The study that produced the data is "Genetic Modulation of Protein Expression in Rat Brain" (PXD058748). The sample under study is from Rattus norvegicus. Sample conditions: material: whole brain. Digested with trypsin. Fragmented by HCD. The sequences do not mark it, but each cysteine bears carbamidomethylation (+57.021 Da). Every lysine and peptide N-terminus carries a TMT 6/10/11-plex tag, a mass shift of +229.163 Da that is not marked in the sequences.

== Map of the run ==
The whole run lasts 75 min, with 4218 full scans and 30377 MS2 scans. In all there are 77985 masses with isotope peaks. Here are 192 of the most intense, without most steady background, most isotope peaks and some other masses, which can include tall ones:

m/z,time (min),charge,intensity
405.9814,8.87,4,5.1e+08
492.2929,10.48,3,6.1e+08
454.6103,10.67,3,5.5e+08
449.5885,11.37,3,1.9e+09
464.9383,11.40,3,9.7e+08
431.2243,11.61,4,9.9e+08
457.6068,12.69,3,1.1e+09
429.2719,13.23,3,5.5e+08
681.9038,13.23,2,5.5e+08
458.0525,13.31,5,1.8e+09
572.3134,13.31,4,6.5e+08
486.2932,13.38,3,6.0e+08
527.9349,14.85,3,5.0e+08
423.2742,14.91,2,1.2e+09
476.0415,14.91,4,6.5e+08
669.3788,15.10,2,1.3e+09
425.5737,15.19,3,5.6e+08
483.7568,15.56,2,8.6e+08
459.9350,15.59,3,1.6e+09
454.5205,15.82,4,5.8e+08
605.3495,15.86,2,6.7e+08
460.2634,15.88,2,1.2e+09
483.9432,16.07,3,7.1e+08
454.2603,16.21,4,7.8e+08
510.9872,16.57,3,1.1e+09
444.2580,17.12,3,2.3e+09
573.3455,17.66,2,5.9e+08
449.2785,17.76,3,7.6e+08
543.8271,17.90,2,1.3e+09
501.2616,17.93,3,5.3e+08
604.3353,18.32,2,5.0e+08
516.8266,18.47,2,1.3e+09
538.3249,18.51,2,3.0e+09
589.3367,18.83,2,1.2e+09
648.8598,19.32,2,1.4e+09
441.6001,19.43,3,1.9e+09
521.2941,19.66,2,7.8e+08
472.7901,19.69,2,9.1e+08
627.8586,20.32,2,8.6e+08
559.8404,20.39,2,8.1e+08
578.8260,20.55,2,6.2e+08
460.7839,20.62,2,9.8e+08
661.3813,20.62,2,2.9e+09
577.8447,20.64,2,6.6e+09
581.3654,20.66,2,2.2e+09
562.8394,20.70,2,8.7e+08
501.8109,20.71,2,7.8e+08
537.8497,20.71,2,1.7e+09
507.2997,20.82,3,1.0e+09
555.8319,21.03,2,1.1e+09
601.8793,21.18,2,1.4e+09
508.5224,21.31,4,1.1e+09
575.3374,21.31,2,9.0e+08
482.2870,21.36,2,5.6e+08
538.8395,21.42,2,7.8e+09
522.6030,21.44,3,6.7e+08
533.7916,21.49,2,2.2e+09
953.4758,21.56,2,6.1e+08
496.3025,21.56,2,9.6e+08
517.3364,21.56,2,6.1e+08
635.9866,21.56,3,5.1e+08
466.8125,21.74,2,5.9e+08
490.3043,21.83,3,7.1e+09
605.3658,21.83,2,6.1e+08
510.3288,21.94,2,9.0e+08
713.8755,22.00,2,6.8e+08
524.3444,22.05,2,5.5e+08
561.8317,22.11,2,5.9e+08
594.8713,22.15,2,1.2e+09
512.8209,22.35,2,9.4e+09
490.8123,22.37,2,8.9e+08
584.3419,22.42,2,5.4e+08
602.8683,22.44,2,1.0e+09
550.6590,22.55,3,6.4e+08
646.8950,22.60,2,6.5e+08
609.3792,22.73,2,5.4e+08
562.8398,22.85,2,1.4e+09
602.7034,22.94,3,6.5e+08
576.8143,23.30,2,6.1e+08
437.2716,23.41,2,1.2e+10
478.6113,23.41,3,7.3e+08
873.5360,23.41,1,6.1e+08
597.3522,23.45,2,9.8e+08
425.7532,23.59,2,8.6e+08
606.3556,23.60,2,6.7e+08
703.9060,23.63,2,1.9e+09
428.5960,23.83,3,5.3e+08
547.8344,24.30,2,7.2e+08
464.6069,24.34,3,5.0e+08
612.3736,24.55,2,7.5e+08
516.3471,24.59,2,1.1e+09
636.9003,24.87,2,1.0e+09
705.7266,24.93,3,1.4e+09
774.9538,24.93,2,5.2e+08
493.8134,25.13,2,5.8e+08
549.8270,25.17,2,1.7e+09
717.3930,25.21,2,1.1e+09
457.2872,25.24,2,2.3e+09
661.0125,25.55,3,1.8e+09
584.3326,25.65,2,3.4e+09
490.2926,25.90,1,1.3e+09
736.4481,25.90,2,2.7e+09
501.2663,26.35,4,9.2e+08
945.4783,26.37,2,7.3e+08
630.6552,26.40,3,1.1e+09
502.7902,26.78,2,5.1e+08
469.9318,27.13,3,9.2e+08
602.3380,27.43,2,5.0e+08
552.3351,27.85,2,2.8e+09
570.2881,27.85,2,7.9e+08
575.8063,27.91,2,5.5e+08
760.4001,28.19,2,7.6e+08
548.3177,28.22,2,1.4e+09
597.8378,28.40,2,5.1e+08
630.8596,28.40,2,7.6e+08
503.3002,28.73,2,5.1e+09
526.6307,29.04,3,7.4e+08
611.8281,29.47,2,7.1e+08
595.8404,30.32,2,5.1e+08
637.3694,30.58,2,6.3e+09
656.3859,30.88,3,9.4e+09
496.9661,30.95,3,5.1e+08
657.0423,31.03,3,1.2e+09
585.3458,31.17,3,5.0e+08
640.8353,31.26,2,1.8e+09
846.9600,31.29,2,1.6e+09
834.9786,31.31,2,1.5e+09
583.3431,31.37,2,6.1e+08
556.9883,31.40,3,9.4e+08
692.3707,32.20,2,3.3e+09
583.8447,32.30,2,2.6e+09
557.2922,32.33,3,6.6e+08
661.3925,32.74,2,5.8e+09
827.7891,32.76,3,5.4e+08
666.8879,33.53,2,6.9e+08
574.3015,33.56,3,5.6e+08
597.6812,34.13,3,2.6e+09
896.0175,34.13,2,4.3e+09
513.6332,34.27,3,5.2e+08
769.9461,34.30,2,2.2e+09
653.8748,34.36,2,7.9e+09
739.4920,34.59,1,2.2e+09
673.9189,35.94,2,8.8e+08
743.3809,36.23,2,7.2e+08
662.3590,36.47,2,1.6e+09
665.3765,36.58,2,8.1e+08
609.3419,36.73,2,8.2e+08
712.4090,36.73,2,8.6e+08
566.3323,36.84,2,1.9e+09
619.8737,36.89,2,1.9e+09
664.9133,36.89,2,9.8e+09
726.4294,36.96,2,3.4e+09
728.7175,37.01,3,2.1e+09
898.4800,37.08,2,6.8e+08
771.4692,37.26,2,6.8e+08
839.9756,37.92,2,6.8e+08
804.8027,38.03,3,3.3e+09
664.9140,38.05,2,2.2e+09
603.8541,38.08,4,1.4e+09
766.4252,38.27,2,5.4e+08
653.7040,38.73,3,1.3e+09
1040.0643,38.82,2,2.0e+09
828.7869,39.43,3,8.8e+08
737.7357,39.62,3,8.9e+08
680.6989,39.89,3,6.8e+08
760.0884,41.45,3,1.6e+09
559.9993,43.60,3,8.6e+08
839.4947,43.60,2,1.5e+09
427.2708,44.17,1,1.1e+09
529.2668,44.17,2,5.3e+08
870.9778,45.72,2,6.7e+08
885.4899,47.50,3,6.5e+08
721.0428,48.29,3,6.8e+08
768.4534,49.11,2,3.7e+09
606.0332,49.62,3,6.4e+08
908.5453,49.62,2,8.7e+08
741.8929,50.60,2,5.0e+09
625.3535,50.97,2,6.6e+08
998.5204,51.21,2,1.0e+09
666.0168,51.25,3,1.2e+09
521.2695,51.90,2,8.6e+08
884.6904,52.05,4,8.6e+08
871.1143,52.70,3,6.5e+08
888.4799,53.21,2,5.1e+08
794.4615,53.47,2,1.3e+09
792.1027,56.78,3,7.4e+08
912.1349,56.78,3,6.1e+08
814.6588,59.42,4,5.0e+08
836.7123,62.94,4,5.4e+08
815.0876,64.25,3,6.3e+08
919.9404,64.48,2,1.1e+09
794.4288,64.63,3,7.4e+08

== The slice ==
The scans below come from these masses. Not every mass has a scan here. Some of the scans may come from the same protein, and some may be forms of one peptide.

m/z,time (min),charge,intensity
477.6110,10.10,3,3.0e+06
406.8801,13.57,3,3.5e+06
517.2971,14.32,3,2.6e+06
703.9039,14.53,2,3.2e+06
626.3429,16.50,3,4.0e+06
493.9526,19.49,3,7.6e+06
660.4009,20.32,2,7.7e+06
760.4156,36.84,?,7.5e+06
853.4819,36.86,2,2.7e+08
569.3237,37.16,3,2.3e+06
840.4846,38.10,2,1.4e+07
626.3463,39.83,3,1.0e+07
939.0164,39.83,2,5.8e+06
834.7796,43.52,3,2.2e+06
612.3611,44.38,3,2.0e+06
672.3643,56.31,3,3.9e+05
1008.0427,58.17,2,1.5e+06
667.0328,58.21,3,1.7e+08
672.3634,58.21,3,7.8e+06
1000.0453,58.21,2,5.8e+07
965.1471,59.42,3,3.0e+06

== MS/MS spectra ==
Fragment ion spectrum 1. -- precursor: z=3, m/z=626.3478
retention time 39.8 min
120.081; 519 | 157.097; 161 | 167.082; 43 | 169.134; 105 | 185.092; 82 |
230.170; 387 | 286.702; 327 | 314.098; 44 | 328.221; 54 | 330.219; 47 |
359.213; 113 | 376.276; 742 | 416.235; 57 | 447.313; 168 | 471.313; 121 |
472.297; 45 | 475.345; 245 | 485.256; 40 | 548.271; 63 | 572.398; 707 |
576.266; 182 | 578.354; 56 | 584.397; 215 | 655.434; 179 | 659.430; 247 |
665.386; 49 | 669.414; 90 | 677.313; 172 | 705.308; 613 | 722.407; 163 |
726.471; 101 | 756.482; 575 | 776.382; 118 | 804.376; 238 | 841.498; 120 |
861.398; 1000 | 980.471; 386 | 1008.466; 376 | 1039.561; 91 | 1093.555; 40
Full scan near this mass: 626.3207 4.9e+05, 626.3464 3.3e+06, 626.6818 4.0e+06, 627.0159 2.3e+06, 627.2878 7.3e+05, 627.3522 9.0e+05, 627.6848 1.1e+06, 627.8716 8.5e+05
Possible identities:
1. EGCEVGFIPSPVK	99%
Protein: Voltage-dependent L-type calcium channel subunit beta-1 (Cacnb1, P54283)
What each peak is: 376.276 y1 +K, 475.345 y2 +V, 572.398 y3 +P, 286.702 y3++, 659.430 y4 +S, 330.219 y4++, 756.482 y5 +P, 359.213 b1 +E, 416.235 b2 +G, 576.266 b3 +C, 705.308 b4 +E, 804.376 b5 +V, 861.398 b6 +G, 1008.466 b7 +F, 578.354 y9-NH3++, 548.271 a3, 677.313 a4, 776.382 a5, 980.471 a7, 157.097 internal VG, 167.082 internal PS-H2O, 185.092 internal PS, 120.081 imm F, 230.170 cleaved tag

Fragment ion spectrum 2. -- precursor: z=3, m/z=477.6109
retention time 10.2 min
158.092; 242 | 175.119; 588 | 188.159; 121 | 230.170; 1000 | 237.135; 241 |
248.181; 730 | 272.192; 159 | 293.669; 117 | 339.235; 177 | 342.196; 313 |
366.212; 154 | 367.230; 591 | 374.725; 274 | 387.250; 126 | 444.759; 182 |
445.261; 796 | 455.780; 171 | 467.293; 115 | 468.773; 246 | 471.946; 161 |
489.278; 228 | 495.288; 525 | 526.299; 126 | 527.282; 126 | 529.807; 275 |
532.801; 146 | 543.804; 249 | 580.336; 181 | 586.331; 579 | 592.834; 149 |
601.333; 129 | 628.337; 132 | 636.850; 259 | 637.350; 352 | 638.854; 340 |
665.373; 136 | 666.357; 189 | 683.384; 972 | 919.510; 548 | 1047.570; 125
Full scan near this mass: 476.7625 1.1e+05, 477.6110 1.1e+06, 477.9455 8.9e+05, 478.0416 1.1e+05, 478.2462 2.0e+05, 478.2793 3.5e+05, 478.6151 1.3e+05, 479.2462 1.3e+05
Possible identities:
1. HQPRPPGSLGR	99%
Protein: Protein YIPF1 (Yipf1, Q6P6G5)
What each peak is: 175.119 y1 +R, 489.278 y5, 586.331 y6 +P, 293.669 y6++, 683.384 y7 +P, 342.196 y7++, 468.773 y9++ +PR, 532.801 y10++ +Q, 367.230 b1 +H, 495.288 b2 +Q, 374.725 b4++ +PR, 543.804 b8++, 158.092 y1-NH3, 665.373 y7-H2O, 666.357 y7-NH3, 919.510 y9-NH3, 1047.570 y10-NH3, 366.212 b4-NH3++, 339.235 a1, 467.293 a2, 230.170 cleaved tag

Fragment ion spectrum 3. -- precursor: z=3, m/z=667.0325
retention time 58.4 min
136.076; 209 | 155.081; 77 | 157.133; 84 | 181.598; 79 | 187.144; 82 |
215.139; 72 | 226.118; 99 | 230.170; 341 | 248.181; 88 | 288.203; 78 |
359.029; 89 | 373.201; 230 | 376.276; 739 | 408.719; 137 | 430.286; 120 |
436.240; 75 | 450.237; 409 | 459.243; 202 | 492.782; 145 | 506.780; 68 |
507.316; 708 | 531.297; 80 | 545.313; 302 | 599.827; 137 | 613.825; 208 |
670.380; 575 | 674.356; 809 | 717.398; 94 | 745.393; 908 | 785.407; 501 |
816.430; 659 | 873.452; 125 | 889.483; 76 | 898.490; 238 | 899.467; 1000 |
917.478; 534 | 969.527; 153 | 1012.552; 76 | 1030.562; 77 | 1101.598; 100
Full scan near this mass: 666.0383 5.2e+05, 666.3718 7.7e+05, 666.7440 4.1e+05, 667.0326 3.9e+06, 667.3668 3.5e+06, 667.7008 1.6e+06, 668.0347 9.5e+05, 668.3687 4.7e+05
Possible identities:
1. TVDEAATLALDYMK	99%
Protein: Isoaspartyl peptidase/L-asparaginase (Asrgl1, Q8VI04)
What each peak is: 376.276 y1 +K, 507.316 y2 +M, 670.380 y3 +Y, 785.407 y4 +D, 898.490 y5 +L, 969.527 y6 +A, 430.286 b2 +TV, 545.313 b3 +D, 674.356 b4 +E, 745.393 b5 +A, 816.430 b6 +A, 917.478 b7 +T, 1030.562 b8 +L, 1101.598 b9 +A, 899.467 b7-H2O, 1012.552 b8-H2O, 717.398 a5, 889.483 a7, 187.144 internal TL-CO, 215.139 internal TL, 136.076 imm Y, 230.170 cleaved tag

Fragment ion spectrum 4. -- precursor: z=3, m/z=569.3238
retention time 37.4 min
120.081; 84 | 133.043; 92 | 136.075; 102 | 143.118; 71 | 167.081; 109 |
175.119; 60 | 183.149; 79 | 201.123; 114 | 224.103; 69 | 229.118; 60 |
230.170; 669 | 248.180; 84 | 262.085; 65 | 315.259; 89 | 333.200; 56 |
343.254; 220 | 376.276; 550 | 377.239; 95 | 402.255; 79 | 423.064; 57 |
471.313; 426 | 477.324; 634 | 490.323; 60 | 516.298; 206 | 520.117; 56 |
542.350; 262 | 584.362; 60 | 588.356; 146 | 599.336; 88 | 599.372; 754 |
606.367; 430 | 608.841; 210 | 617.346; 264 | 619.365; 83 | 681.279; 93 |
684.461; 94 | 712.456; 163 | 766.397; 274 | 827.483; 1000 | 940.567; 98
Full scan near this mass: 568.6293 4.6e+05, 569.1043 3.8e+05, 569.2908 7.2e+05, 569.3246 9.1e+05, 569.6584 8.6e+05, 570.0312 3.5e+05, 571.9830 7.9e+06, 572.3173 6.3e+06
Possible identities:
1. LQAGIDLCETK	99%
Protein: Isoaspartyl peptidase/L-asparaginase (Asrgl1, Q8VI04)
What each peak is: 376.276 y1 +K, 477.324 y2 +T, 606.367 y3 +E, 766.397 y4 +C, 343.254 b1 +L, 471.313 b2 +Q, 542.350 b3 +A, 599.372 b4 +G, 712.456 b5 +I, 827.483 b6 +D, 940.567 b7 +L, 588.356 y3-H2O, 315.259 a1, 684.461 a5, 201.123 internal ID-CO, 229.118 internal ID, 133.043 imm C(cam), 230.170 cleaved tag

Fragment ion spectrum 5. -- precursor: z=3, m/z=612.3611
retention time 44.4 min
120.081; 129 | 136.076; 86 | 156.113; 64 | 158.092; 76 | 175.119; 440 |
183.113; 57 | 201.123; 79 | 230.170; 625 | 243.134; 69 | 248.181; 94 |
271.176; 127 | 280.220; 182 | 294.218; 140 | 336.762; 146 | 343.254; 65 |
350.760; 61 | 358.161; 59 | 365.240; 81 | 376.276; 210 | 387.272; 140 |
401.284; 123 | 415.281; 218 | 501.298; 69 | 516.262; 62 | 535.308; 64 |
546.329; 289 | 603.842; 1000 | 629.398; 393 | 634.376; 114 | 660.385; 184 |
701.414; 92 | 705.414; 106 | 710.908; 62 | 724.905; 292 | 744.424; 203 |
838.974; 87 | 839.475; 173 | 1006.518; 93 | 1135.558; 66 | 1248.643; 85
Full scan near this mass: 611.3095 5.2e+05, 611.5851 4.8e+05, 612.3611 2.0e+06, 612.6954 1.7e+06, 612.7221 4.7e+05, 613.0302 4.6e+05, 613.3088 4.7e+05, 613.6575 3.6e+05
Possible identities:
1. KIEFDDLEVIR	99%
Protein: Cytoplasmic dynein 2 heavy chain 1 (Dync2h1, Q9JJ79)
What each peak is: 175.119 y1 +R, 387.272 y3 +VI, 629.398 y5 +LE, 744.424 y6 +D, 1006.518 y8 +FD, 1135.558 y9 +E, 1248.643 y10 +I, 294.218 b1++ +K, 350.760 b2++ +I, 415.281 b3++ +E, 546.329 b5++ +FD, 603.842 b6++ +D, 660.385 b7++ +L, 724.905 b8++ +E, 158.092 y1-NH3, 271.176 y2-NH3, 243.134 internal IE, 358.161 internal DLE, 120.081 imm F, 230.170 cleaved tag

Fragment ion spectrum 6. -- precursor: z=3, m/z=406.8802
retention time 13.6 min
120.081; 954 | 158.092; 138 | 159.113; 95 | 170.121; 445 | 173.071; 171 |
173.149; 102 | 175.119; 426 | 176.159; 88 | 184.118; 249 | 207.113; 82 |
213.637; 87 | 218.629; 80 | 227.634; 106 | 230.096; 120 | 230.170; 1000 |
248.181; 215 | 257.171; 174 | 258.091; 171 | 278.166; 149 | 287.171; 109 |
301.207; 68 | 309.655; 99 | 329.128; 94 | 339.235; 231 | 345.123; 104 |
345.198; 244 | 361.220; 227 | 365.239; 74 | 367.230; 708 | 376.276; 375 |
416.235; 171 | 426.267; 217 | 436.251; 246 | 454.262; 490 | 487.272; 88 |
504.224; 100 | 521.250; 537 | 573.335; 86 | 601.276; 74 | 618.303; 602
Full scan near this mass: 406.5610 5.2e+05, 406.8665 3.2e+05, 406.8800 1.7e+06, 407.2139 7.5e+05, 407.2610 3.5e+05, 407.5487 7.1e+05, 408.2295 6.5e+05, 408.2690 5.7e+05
Possible identities:
1. HSFPCSVR	99%
Protein: BAG cochaperone 4 (Bag4, A0ABZ3NN99)
What each peak is: 175.119 y1 +R, 361.220 y3 +SV, 521.250 y4 +C, 618.303 y5 +P, 309.655 y5++, 367.230 b1 +H, 184.118 b1++, 454.262 b2 +S, 227.634 b2++, 158.092 y1-NH3, 504.224 y4-NH3, 601.276 y5-NH3, 436.251 b2-H2O, 218.629 b2-H2O++, 339.235 a1, 426.267 a2, 573.335 a3, 230.096 internal PC-CO, 258.091 internal PC, 345.123 internal PCS, 120.081 imm F, 230.170 cleaved tag

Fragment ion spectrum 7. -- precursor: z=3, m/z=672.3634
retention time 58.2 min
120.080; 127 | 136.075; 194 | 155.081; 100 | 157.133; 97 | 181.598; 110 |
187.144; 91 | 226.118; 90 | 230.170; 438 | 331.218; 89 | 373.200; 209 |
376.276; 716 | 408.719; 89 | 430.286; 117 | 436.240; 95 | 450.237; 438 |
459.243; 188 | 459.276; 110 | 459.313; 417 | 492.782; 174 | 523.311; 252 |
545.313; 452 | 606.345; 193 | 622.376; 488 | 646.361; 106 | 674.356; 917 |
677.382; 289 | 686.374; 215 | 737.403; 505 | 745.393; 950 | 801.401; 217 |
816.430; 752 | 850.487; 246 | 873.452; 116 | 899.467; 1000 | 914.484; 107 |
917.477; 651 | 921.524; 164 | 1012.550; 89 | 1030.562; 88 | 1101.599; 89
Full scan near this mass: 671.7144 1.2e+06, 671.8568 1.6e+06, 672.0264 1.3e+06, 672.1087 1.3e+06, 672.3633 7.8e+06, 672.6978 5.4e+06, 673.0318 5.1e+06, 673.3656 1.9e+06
Against scan 3, this peptide measures about 15.99 Da heavier. Shared peaks include that scan's b3, b4, b5, b6, b7, b8, b9 and y1. Shifted by that mass: scan 3's y2 to 523.311, y3 to 686.374, y4 to 801.401, y5 to 914.484.
Possible identities:
1. TVDEAATLALDYM(+15.99)K	99%
Protein: Isoaspartyl peptidase/L-asparaginase (Asrgl1, Q8VI04)
What each peak is: 376.276 y1 +K, 523.311 y2 +M(+15.99), 686.374 y3 +Y, 801.401 y4 +D, 914.484 y5 +L, 331.218 b1 +T, 430.286 b2 +V, 545.313 b3 +D, 674.356 b4 +E, 745.393 b5 +A, 816.430 b6 +A, 917.477 b7 +T, 1030.562 b8 +L, 1101.599 b9 +A, 459.313 y2-CH4SO, 622.376 y3-CH4SO, 737.403 y4-CH4SO, 850.487 y5-CH4SO, 921.524 y6-CH4SO, 899.467 b7-H2O, 1012.550 b8-H2O, 646.361 a4, 136.075 imm Y, 230.170 cleaved tag

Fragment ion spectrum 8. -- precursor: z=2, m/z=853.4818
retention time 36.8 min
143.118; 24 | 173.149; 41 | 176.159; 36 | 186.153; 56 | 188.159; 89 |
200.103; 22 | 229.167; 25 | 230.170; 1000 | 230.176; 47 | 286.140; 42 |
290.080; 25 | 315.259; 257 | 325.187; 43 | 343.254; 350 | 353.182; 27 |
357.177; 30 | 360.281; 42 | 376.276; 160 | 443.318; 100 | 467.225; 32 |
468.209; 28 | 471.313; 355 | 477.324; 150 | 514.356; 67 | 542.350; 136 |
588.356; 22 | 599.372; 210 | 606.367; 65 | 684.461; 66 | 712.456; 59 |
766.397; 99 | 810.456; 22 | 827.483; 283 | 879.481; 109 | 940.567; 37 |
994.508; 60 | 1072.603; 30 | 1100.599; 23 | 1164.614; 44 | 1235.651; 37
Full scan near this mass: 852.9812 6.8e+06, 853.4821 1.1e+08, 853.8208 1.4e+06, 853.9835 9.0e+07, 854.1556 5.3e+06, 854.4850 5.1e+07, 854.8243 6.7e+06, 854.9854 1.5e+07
The same neutral mass as scan 4, in a different charge state. The peaks in common include scan 4's b4, b5, b6, b7, y1, y2, y3 and y4.
Possible identities:
1. LQAGIDLCETK	99%
Protein: Isoaspartyl peptidase/L-asparaginase (Asrgl1, Q8VI04)
What each peak is: 376.276 y1 +K, 477.324 y2 +T, 606.367 y3 +E, 766.397 y4 +C, 879.481 y5 +L, 994.508 y6 +D, 1164.614 y8 +GI, 1235.651 y9 +A, 343.254 b1 +L, 471.313 b2 +Q, 542.350 b3 +A, 599.372 b4 +G, 712.456 b5 +I, 827.483 b6 +D, 940.567 b7 +L, 1100.599 b8 +C, 588.356 y3-H2O, 810.456 b6-NH3, 315.259 a1, 443.318 a2, 514.356 a3, 684.461 a5, 1072.603 a8, 200.103 internal QA, 286.140 internal GID, 290.080 internal CE, 357.177 internal AGID, 230.170 cleaved tag

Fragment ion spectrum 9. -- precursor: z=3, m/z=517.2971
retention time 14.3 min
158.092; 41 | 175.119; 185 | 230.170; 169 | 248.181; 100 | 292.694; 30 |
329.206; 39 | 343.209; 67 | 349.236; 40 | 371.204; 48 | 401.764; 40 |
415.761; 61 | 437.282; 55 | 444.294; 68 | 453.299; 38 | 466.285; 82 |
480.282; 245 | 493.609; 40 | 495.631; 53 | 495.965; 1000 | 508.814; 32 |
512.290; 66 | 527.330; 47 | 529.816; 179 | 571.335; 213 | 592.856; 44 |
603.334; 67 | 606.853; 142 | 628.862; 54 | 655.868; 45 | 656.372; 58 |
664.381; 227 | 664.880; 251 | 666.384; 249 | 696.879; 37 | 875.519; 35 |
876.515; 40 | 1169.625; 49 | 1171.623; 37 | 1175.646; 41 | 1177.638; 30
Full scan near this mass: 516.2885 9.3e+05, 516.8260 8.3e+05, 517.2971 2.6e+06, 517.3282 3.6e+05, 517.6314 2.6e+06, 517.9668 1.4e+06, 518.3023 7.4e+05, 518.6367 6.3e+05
Possible identities:
1. NKEEVM(+15.99)AVR	99%
Protein: Ecotropic viral integration site 5 (Evi5, A0A8I5ZM01)
What each peak is: 175.119 y1 +R, 415.761 b3++ +NKE, 480.282 b4++ +E, 529.816 b5++ +V, 603.334 b6++ +M(+15.99), 158.092 y1-NH3, 527.330 y5-CH4SO, 656.372 y6-CH4SO, 495.965 parent-CH4SO+++, 230.170 cleaved tag

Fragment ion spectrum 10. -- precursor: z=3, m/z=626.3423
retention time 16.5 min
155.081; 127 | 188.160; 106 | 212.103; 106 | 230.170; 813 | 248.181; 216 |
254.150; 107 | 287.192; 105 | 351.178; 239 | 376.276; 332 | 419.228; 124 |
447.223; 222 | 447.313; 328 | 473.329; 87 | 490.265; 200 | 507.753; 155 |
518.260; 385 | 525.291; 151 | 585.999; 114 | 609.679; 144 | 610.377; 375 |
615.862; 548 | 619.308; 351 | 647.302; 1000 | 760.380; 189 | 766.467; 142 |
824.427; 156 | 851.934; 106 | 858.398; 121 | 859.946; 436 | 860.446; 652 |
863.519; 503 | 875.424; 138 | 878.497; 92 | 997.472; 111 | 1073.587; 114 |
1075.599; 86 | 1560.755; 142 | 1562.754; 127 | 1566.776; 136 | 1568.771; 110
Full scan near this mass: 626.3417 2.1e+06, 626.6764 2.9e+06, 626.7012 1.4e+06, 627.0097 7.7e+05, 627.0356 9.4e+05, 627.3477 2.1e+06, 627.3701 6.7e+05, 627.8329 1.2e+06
Possible identities:
1. GCAEPNRPGVYAK	99%
Protein: Transmembrane serine protease 5 (Tmprss5, F1LSP0)
What each peak is: 376.276 y1 +K, 447.313 y2 +A, 610.377 y3 +Y, 766.467 y5 +GV, 863.519 y6 +P, 615.862 y9++ +PNR, 287.192 b1 +G, 447.223 b2 +C, 518.260 b3 +A, 647.302 b4 +E, 858.398 b6 +PN, 507.753 b7++ +R, 997.472 b7-NH3, 419.228 a2, 490.265 a3, 619.308 a4, 155.081 internal PG, 212.103 internal PN, 254.150 internal PGV, 230.170 cleaved tag

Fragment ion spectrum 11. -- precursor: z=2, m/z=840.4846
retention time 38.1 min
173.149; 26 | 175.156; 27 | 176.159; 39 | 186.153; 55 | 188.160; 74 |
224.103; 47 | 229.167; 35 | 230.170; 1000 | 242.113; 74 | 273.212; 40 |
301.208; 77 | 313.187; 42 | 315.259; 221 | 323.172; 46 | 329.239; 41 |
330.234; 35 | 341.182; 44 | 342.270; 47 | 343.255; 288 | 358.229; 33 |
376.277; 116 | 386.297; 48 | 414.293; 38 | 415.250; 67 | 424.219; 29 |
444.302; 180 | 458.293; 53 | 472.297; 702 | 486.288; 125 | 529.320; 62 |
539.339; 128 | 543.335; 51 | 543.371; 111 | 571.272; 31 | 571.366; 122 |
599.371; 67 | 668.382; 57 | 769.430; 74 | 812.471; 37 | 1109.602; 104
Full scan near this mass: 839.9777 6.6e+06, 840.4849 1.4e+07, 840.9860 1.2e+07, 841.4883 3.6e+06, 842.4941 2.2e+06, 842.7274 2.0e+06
Possible identities:
1. IEVPGSVTEYK	99%
Protein: Mannose-6-phosphate isomerase (Mpi, Q68FX1)
What each peak is: 376.277 y1 +K, 539.339 y2 +Y, 668.382 y3 +E, 769.430 y4 +T, 1109.602 y8, 343.255 b1 +I, 472.297 b2 +E, 571.366 b3 +V, 812.471 b6 +PGS, 315.259 a1, 444.302 a2, 543.371 a3, 224.103 internal PGS-H2O, 242.113 internal PGS, 341.182 internal VPGS, 571.272 internal PGSVTE, 230.170 cleaved tag

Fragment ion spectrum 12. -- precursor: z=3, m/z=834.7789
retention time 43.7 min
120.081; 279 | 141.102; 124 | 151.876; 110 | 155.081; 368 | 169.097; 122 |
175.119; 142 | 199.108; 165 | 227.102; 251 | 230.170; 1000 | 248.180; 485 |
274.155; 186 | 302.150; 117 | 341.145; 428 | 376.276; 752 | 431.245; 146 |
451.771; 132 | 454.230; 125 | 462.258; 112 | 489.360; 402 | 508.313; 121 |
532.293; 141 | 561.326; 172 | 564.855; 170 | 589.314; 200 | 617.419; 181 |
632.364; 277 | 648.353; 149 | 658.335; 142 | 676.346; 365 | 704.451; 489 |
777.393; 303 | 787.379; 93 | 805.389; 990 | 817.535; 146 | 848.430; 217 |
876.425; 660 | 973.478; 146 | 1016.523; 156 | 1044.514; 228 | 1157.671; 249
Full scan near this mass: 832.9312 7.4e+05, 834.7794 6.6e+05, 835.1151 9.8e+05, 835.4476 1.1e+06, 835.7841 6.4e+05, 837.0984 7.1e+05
Possible identities:
1. GGSTGSEAPAPGFPENLSQLK	99%
Protein: RCG60860 (Ado, A6JKV8)
What each peak is: 376.276 y1 +K, 489.360 y2 +L, 617.419 y3 +Q, 704.451 y4 +S, 817.535 y5 +L, 1157.671 y8 +PEN, 431.245 b3 +GGS, 532.293 b4 +T, 589.314 b5 +G, 676.346 b6 +S, 805.389 b7 +E, 876.425 b8 +A, 973.478 b9 +P, 1044.514 b10 +A, 658.335 b6-H2O, 787.379 b7-H2O, 648.353 a6, 777.393 a7, 848.430 a8, 1016.523 a10, 141.102 internal AP-CO, 155.081 internal PG, 169.097 internal AP, 199.108 internal PE-CO, 227.102 internal PE, 302.150 internal PGF, 341.145 internal PEN, 454.230 internal PENL, 120.081 imm F, 230.170 cleaved tag

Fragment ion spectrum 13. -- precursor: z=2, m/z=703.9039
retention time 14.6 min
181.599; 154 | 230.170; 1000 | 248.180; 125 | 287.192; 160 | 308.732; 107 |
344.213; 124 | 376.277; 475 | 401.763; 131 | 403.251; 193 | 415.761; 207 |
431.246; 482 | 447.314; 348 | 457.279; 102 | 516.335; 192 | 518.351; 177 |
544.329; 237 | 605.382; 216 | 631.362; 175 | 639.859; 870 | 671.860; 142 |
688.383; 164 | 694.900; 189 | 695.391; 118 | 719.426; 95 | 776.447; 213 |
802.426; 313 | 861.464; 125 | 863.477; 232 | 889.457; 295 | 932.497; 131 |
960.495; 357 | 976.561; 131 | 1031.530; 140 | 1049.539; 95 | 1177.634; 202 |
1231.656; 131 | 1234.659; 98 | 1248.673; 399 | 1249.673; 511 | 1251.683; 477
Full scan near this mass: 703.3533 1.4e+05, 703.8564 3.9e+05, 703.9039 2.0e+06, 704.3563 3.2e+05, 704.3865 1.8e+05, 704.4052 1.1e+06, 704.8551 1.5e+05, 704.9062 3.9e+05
Possible identities:
1. GGSLSGNSAAK	99%
Protein: ARFGEF family member 3 (Arfgef3, A0A8I5ZMK5)
What each peak is: 376.277 y1 +K, 447.314 y2 +A, 518.351 y3 +A, 605.382 y4 +S, 719.426 y5 +N, 776.447 y6 +G, 863.477 y7 +S, 976.561 y8 +L, 287.192 b1 +G, 344.213 b2 +G, 431.246 b3 +S, 544.329 b4 +L, 631.362 b5 +S, 688.383 b6 +G, 802.426 b7 +N, 889.457 b8 +S, 960.495 b9 +A, 1031.530 b10 +A, 403.251 a3, 516.335 a4, 861.464 a8, 932.497 a9, 694.900 parent-H2O++, 695.391 parent-NH3++, 230.170 cleaved tag

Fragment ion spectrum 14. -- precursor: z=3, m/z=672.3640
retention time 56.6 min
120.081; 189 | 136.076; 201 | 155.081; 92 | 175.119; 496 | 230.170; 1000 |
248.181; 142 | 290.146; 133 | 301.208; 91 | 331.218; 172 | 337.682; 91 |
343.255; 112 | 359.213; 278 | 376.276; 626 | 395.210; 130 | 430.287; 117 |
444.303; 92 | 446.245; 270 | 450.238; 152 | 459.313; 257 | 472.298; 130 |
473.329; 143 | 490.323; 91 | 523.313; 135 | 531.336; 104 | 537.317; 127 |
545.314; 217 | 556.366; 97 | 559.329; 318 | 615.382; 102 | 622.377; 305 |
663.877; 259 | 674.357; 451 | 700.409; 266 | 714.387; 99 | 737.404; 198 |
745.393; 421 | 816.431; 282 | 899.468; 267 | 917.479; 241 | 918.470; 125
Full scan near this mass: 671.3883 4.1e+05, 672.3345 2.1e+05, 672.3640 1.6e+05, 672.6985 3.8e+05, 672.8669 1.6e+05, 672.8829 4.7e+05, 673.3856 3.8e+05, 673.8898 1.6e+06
Same precursor as scan 7, but 2 min earlier. Recurring here: that scan's b2, b3, b4, b5, b6, b7, y1 and y2.
Possible identities:
1. TVDEAATLALDYM(+15.99)K	99%
Protein: Isoaspartyl peptidase/L-asparaginase (Asrgl1, Q8VI04)
What each peak is: 376.276 y1 +K, 523.313 y2 +M(+15.99), 331.218 b1 +T, 430.287 b2 +V, 545.314 b3 +D, 674.357 b4 +E, 745.393 b5 +A, 816.431 b6 +A, 917.479 b7 +T, 459.313 y2-CH4SO, 622.377 y3-CH4SO, 737.404 y4-CH4SO, 899.468 b7-H2O, 136.076 imm Y, 230.170 cleaved tag

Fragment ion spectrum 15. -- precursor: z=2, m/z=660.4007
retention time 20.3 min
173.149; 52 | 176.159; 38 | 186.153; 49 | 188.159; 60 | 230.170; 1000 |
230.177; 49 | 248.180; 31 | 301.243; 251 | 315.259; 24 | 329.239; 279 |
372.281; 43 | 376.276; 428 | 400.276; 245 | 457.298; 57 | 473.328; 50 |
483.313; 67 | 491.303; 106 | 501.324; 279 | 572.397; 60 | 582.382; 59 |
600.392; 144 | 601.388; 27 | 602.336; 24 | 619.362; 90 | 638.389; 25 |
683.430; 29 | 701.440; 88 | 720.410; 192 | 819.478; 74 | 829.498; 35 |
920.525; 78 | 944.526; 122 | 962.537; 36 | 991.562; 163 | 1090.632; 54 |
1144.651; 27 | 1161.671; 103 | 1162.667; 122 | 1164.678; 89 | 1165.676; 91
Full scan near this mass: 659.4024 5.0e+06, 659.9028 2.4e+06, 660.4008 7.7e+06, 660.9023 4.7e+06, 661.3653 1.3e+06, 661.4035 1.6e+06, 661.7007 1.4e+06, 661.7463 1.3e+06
Possible identities:
1. VATVTQDK	99%
Protein: Transmembrane protein 132E (Tmem132e, A0A096MJF9)
What each peak is: 376.276 y1 +K, 491.303 y2 +D, 619.362 y3 +Q, 720.410 y4 +T, 819.478 y5 +V, 920.525 y6 +T, 991.562 y7 +A, 329.239 b1 +V, 400.276 b2 +A, 501.324 b3 +T, 600.392 b4 +V, 701.440 b5 +T, 829.498 b6 +Q, 944.526 b7 +D, 602.336 y3-NH3, 483.313 b3-H2O, 582.382 b4-H2O, 683.430 b5-H2O, 301.243 a1, 372.281 a2, 473.328 a3, 572.397 a4, 230.170 cleaved tag

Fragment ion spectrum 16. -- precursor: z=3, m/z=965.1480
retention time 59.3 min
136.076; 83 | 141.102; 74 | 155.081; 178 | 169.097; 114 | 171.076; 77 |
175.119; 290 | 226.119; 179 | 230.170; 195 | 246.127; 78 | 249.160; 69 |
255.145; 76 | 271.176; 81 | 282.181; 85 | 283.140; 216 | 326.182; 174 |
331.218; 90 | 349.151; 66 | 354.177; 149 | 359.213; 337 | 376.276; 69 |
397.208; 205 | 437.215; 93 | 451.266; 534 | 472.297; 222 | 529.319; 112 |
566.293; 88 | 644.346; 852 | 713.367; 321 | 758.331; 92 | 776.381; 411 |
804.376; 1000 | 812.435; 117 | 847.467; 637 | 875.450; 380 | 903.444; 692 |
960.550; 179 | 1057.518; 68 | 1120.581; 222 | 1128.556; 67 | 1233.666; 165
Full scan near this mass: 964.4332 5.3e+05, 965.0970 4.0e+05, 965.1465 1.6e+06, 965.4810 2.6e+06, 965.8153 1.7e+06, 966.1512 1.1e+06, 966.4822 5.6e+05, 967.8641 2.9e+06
Possible identities:
1. EIGDCVPGAGATSTDLCLPALDYLR	99%
Protein: ARFGEF family member 3 (Arfgef3, A0A8I5ZMK5)
What each peak is: 175.119 y1 +R, 451.266 y3 +YL, 566.293 y4 +D, 847.467 y7 +PAL, 960.550 y8 +L, 1120.581 y9 +C, 1233.666 y10 +L, 359.213 b1 +E, 472.297 b2 +I, 529.319 b3 +G, 644.346 b4 +D, 804.376 b5 +C, 903.444 b6 +V, 1057.518 b8 +PG, 1128.556 b9 +A, 271.176 y2-NH3, 331.218 a1, 776.381 a5, 875.450 a6, 141.102 internal PA-CO, 155.081 internal PG, 169.097 internal PA, 226.119 internal PGA, 282.181 internal LPA, 283.140 internal PGAG, 354.177 internal PGAGA, 397.208 internal PALD, 136.076 imm Y, 230.170 cleaved tag

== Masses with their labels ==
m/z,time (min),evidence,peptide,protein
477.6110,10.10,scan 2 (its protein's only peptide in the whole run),HQPRPPGSLGR,Yipf1 (rests on one peptide)
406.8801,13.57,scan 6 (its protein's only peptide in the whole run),HSFPCSVR,Bag4 (rests on one peptide)
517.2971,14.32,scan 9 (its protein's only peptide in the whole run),NKEEVM(+15.99)AVR,Evi5 (rests on one peptide)
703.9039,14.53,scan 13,GGSLSGNSAAK,Arfgef3
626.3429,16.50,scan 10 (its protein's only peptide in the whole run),GCAEPNRPGVYAK,Tmprss5 (rests on one peptide)
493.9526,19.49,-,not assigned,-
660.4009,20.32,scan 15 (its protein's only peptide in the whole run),VATVTQDK,Tmem132e (rests on one peptide)
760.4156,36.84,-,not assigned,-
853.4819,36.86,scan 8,LQAGIDLCETK,Asrgl1
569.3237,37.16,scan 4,LQAGIDLCETK,Asrgl1
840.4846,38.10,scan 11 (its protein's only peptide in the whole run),IEVPGSVTEYK,Mpi (rests on one peptide)
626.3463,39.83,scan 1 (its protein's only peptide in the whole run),EGCEVGFIPSPVK,Cacnb1 (rests on one peptide)
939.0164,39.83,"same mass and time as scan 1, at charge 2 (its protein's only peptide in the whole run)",EGCEVGFIPSPVK,Cacnb1 (rests on one peptide)
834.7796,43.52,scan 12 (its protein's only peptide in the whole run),GGSTGSEAPAPGFPENLSQLK,Ado (rests on one peptide)
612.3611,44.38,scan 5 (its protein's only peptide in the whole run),KIEFDDLEVIR,Dync2h1 (rests on one peptide)
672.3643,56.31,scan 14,TVDEAATLALDYM(+15.99)K,Asrgl1
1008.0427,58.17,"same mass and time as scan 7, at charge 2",TVDEAATLALDYM(+15.99)K,Asrgl1
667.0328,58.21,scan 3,TVDEAATLALDYMK,Asrgl1
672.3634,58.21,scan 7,TVDEAATLALDYM(+15.99)K,Asrgl1
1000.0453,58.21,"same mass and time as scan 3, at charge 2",TVDEAATLALDYMK,Asrgl1
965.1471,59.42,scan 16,EIGDCVPGAGATSTDLCLPALDYLR,Arfgef3

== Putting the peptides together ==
- Scans 3, 4, 7, 8 and 14: 2 peptides of Isoaspartyl peptidase/L-asparaginase (Asrgl1, Q8VI04). These scans cover residues 266-279 and 316-326 of its 333 residues.
- Scans 13 and 16: 2 peptides of ARFGEF family member 3 (Arfgef3, A0A8I5ZMK5). These scans cover residues 1098-1108 and 1368-1392 of its 2171 residues.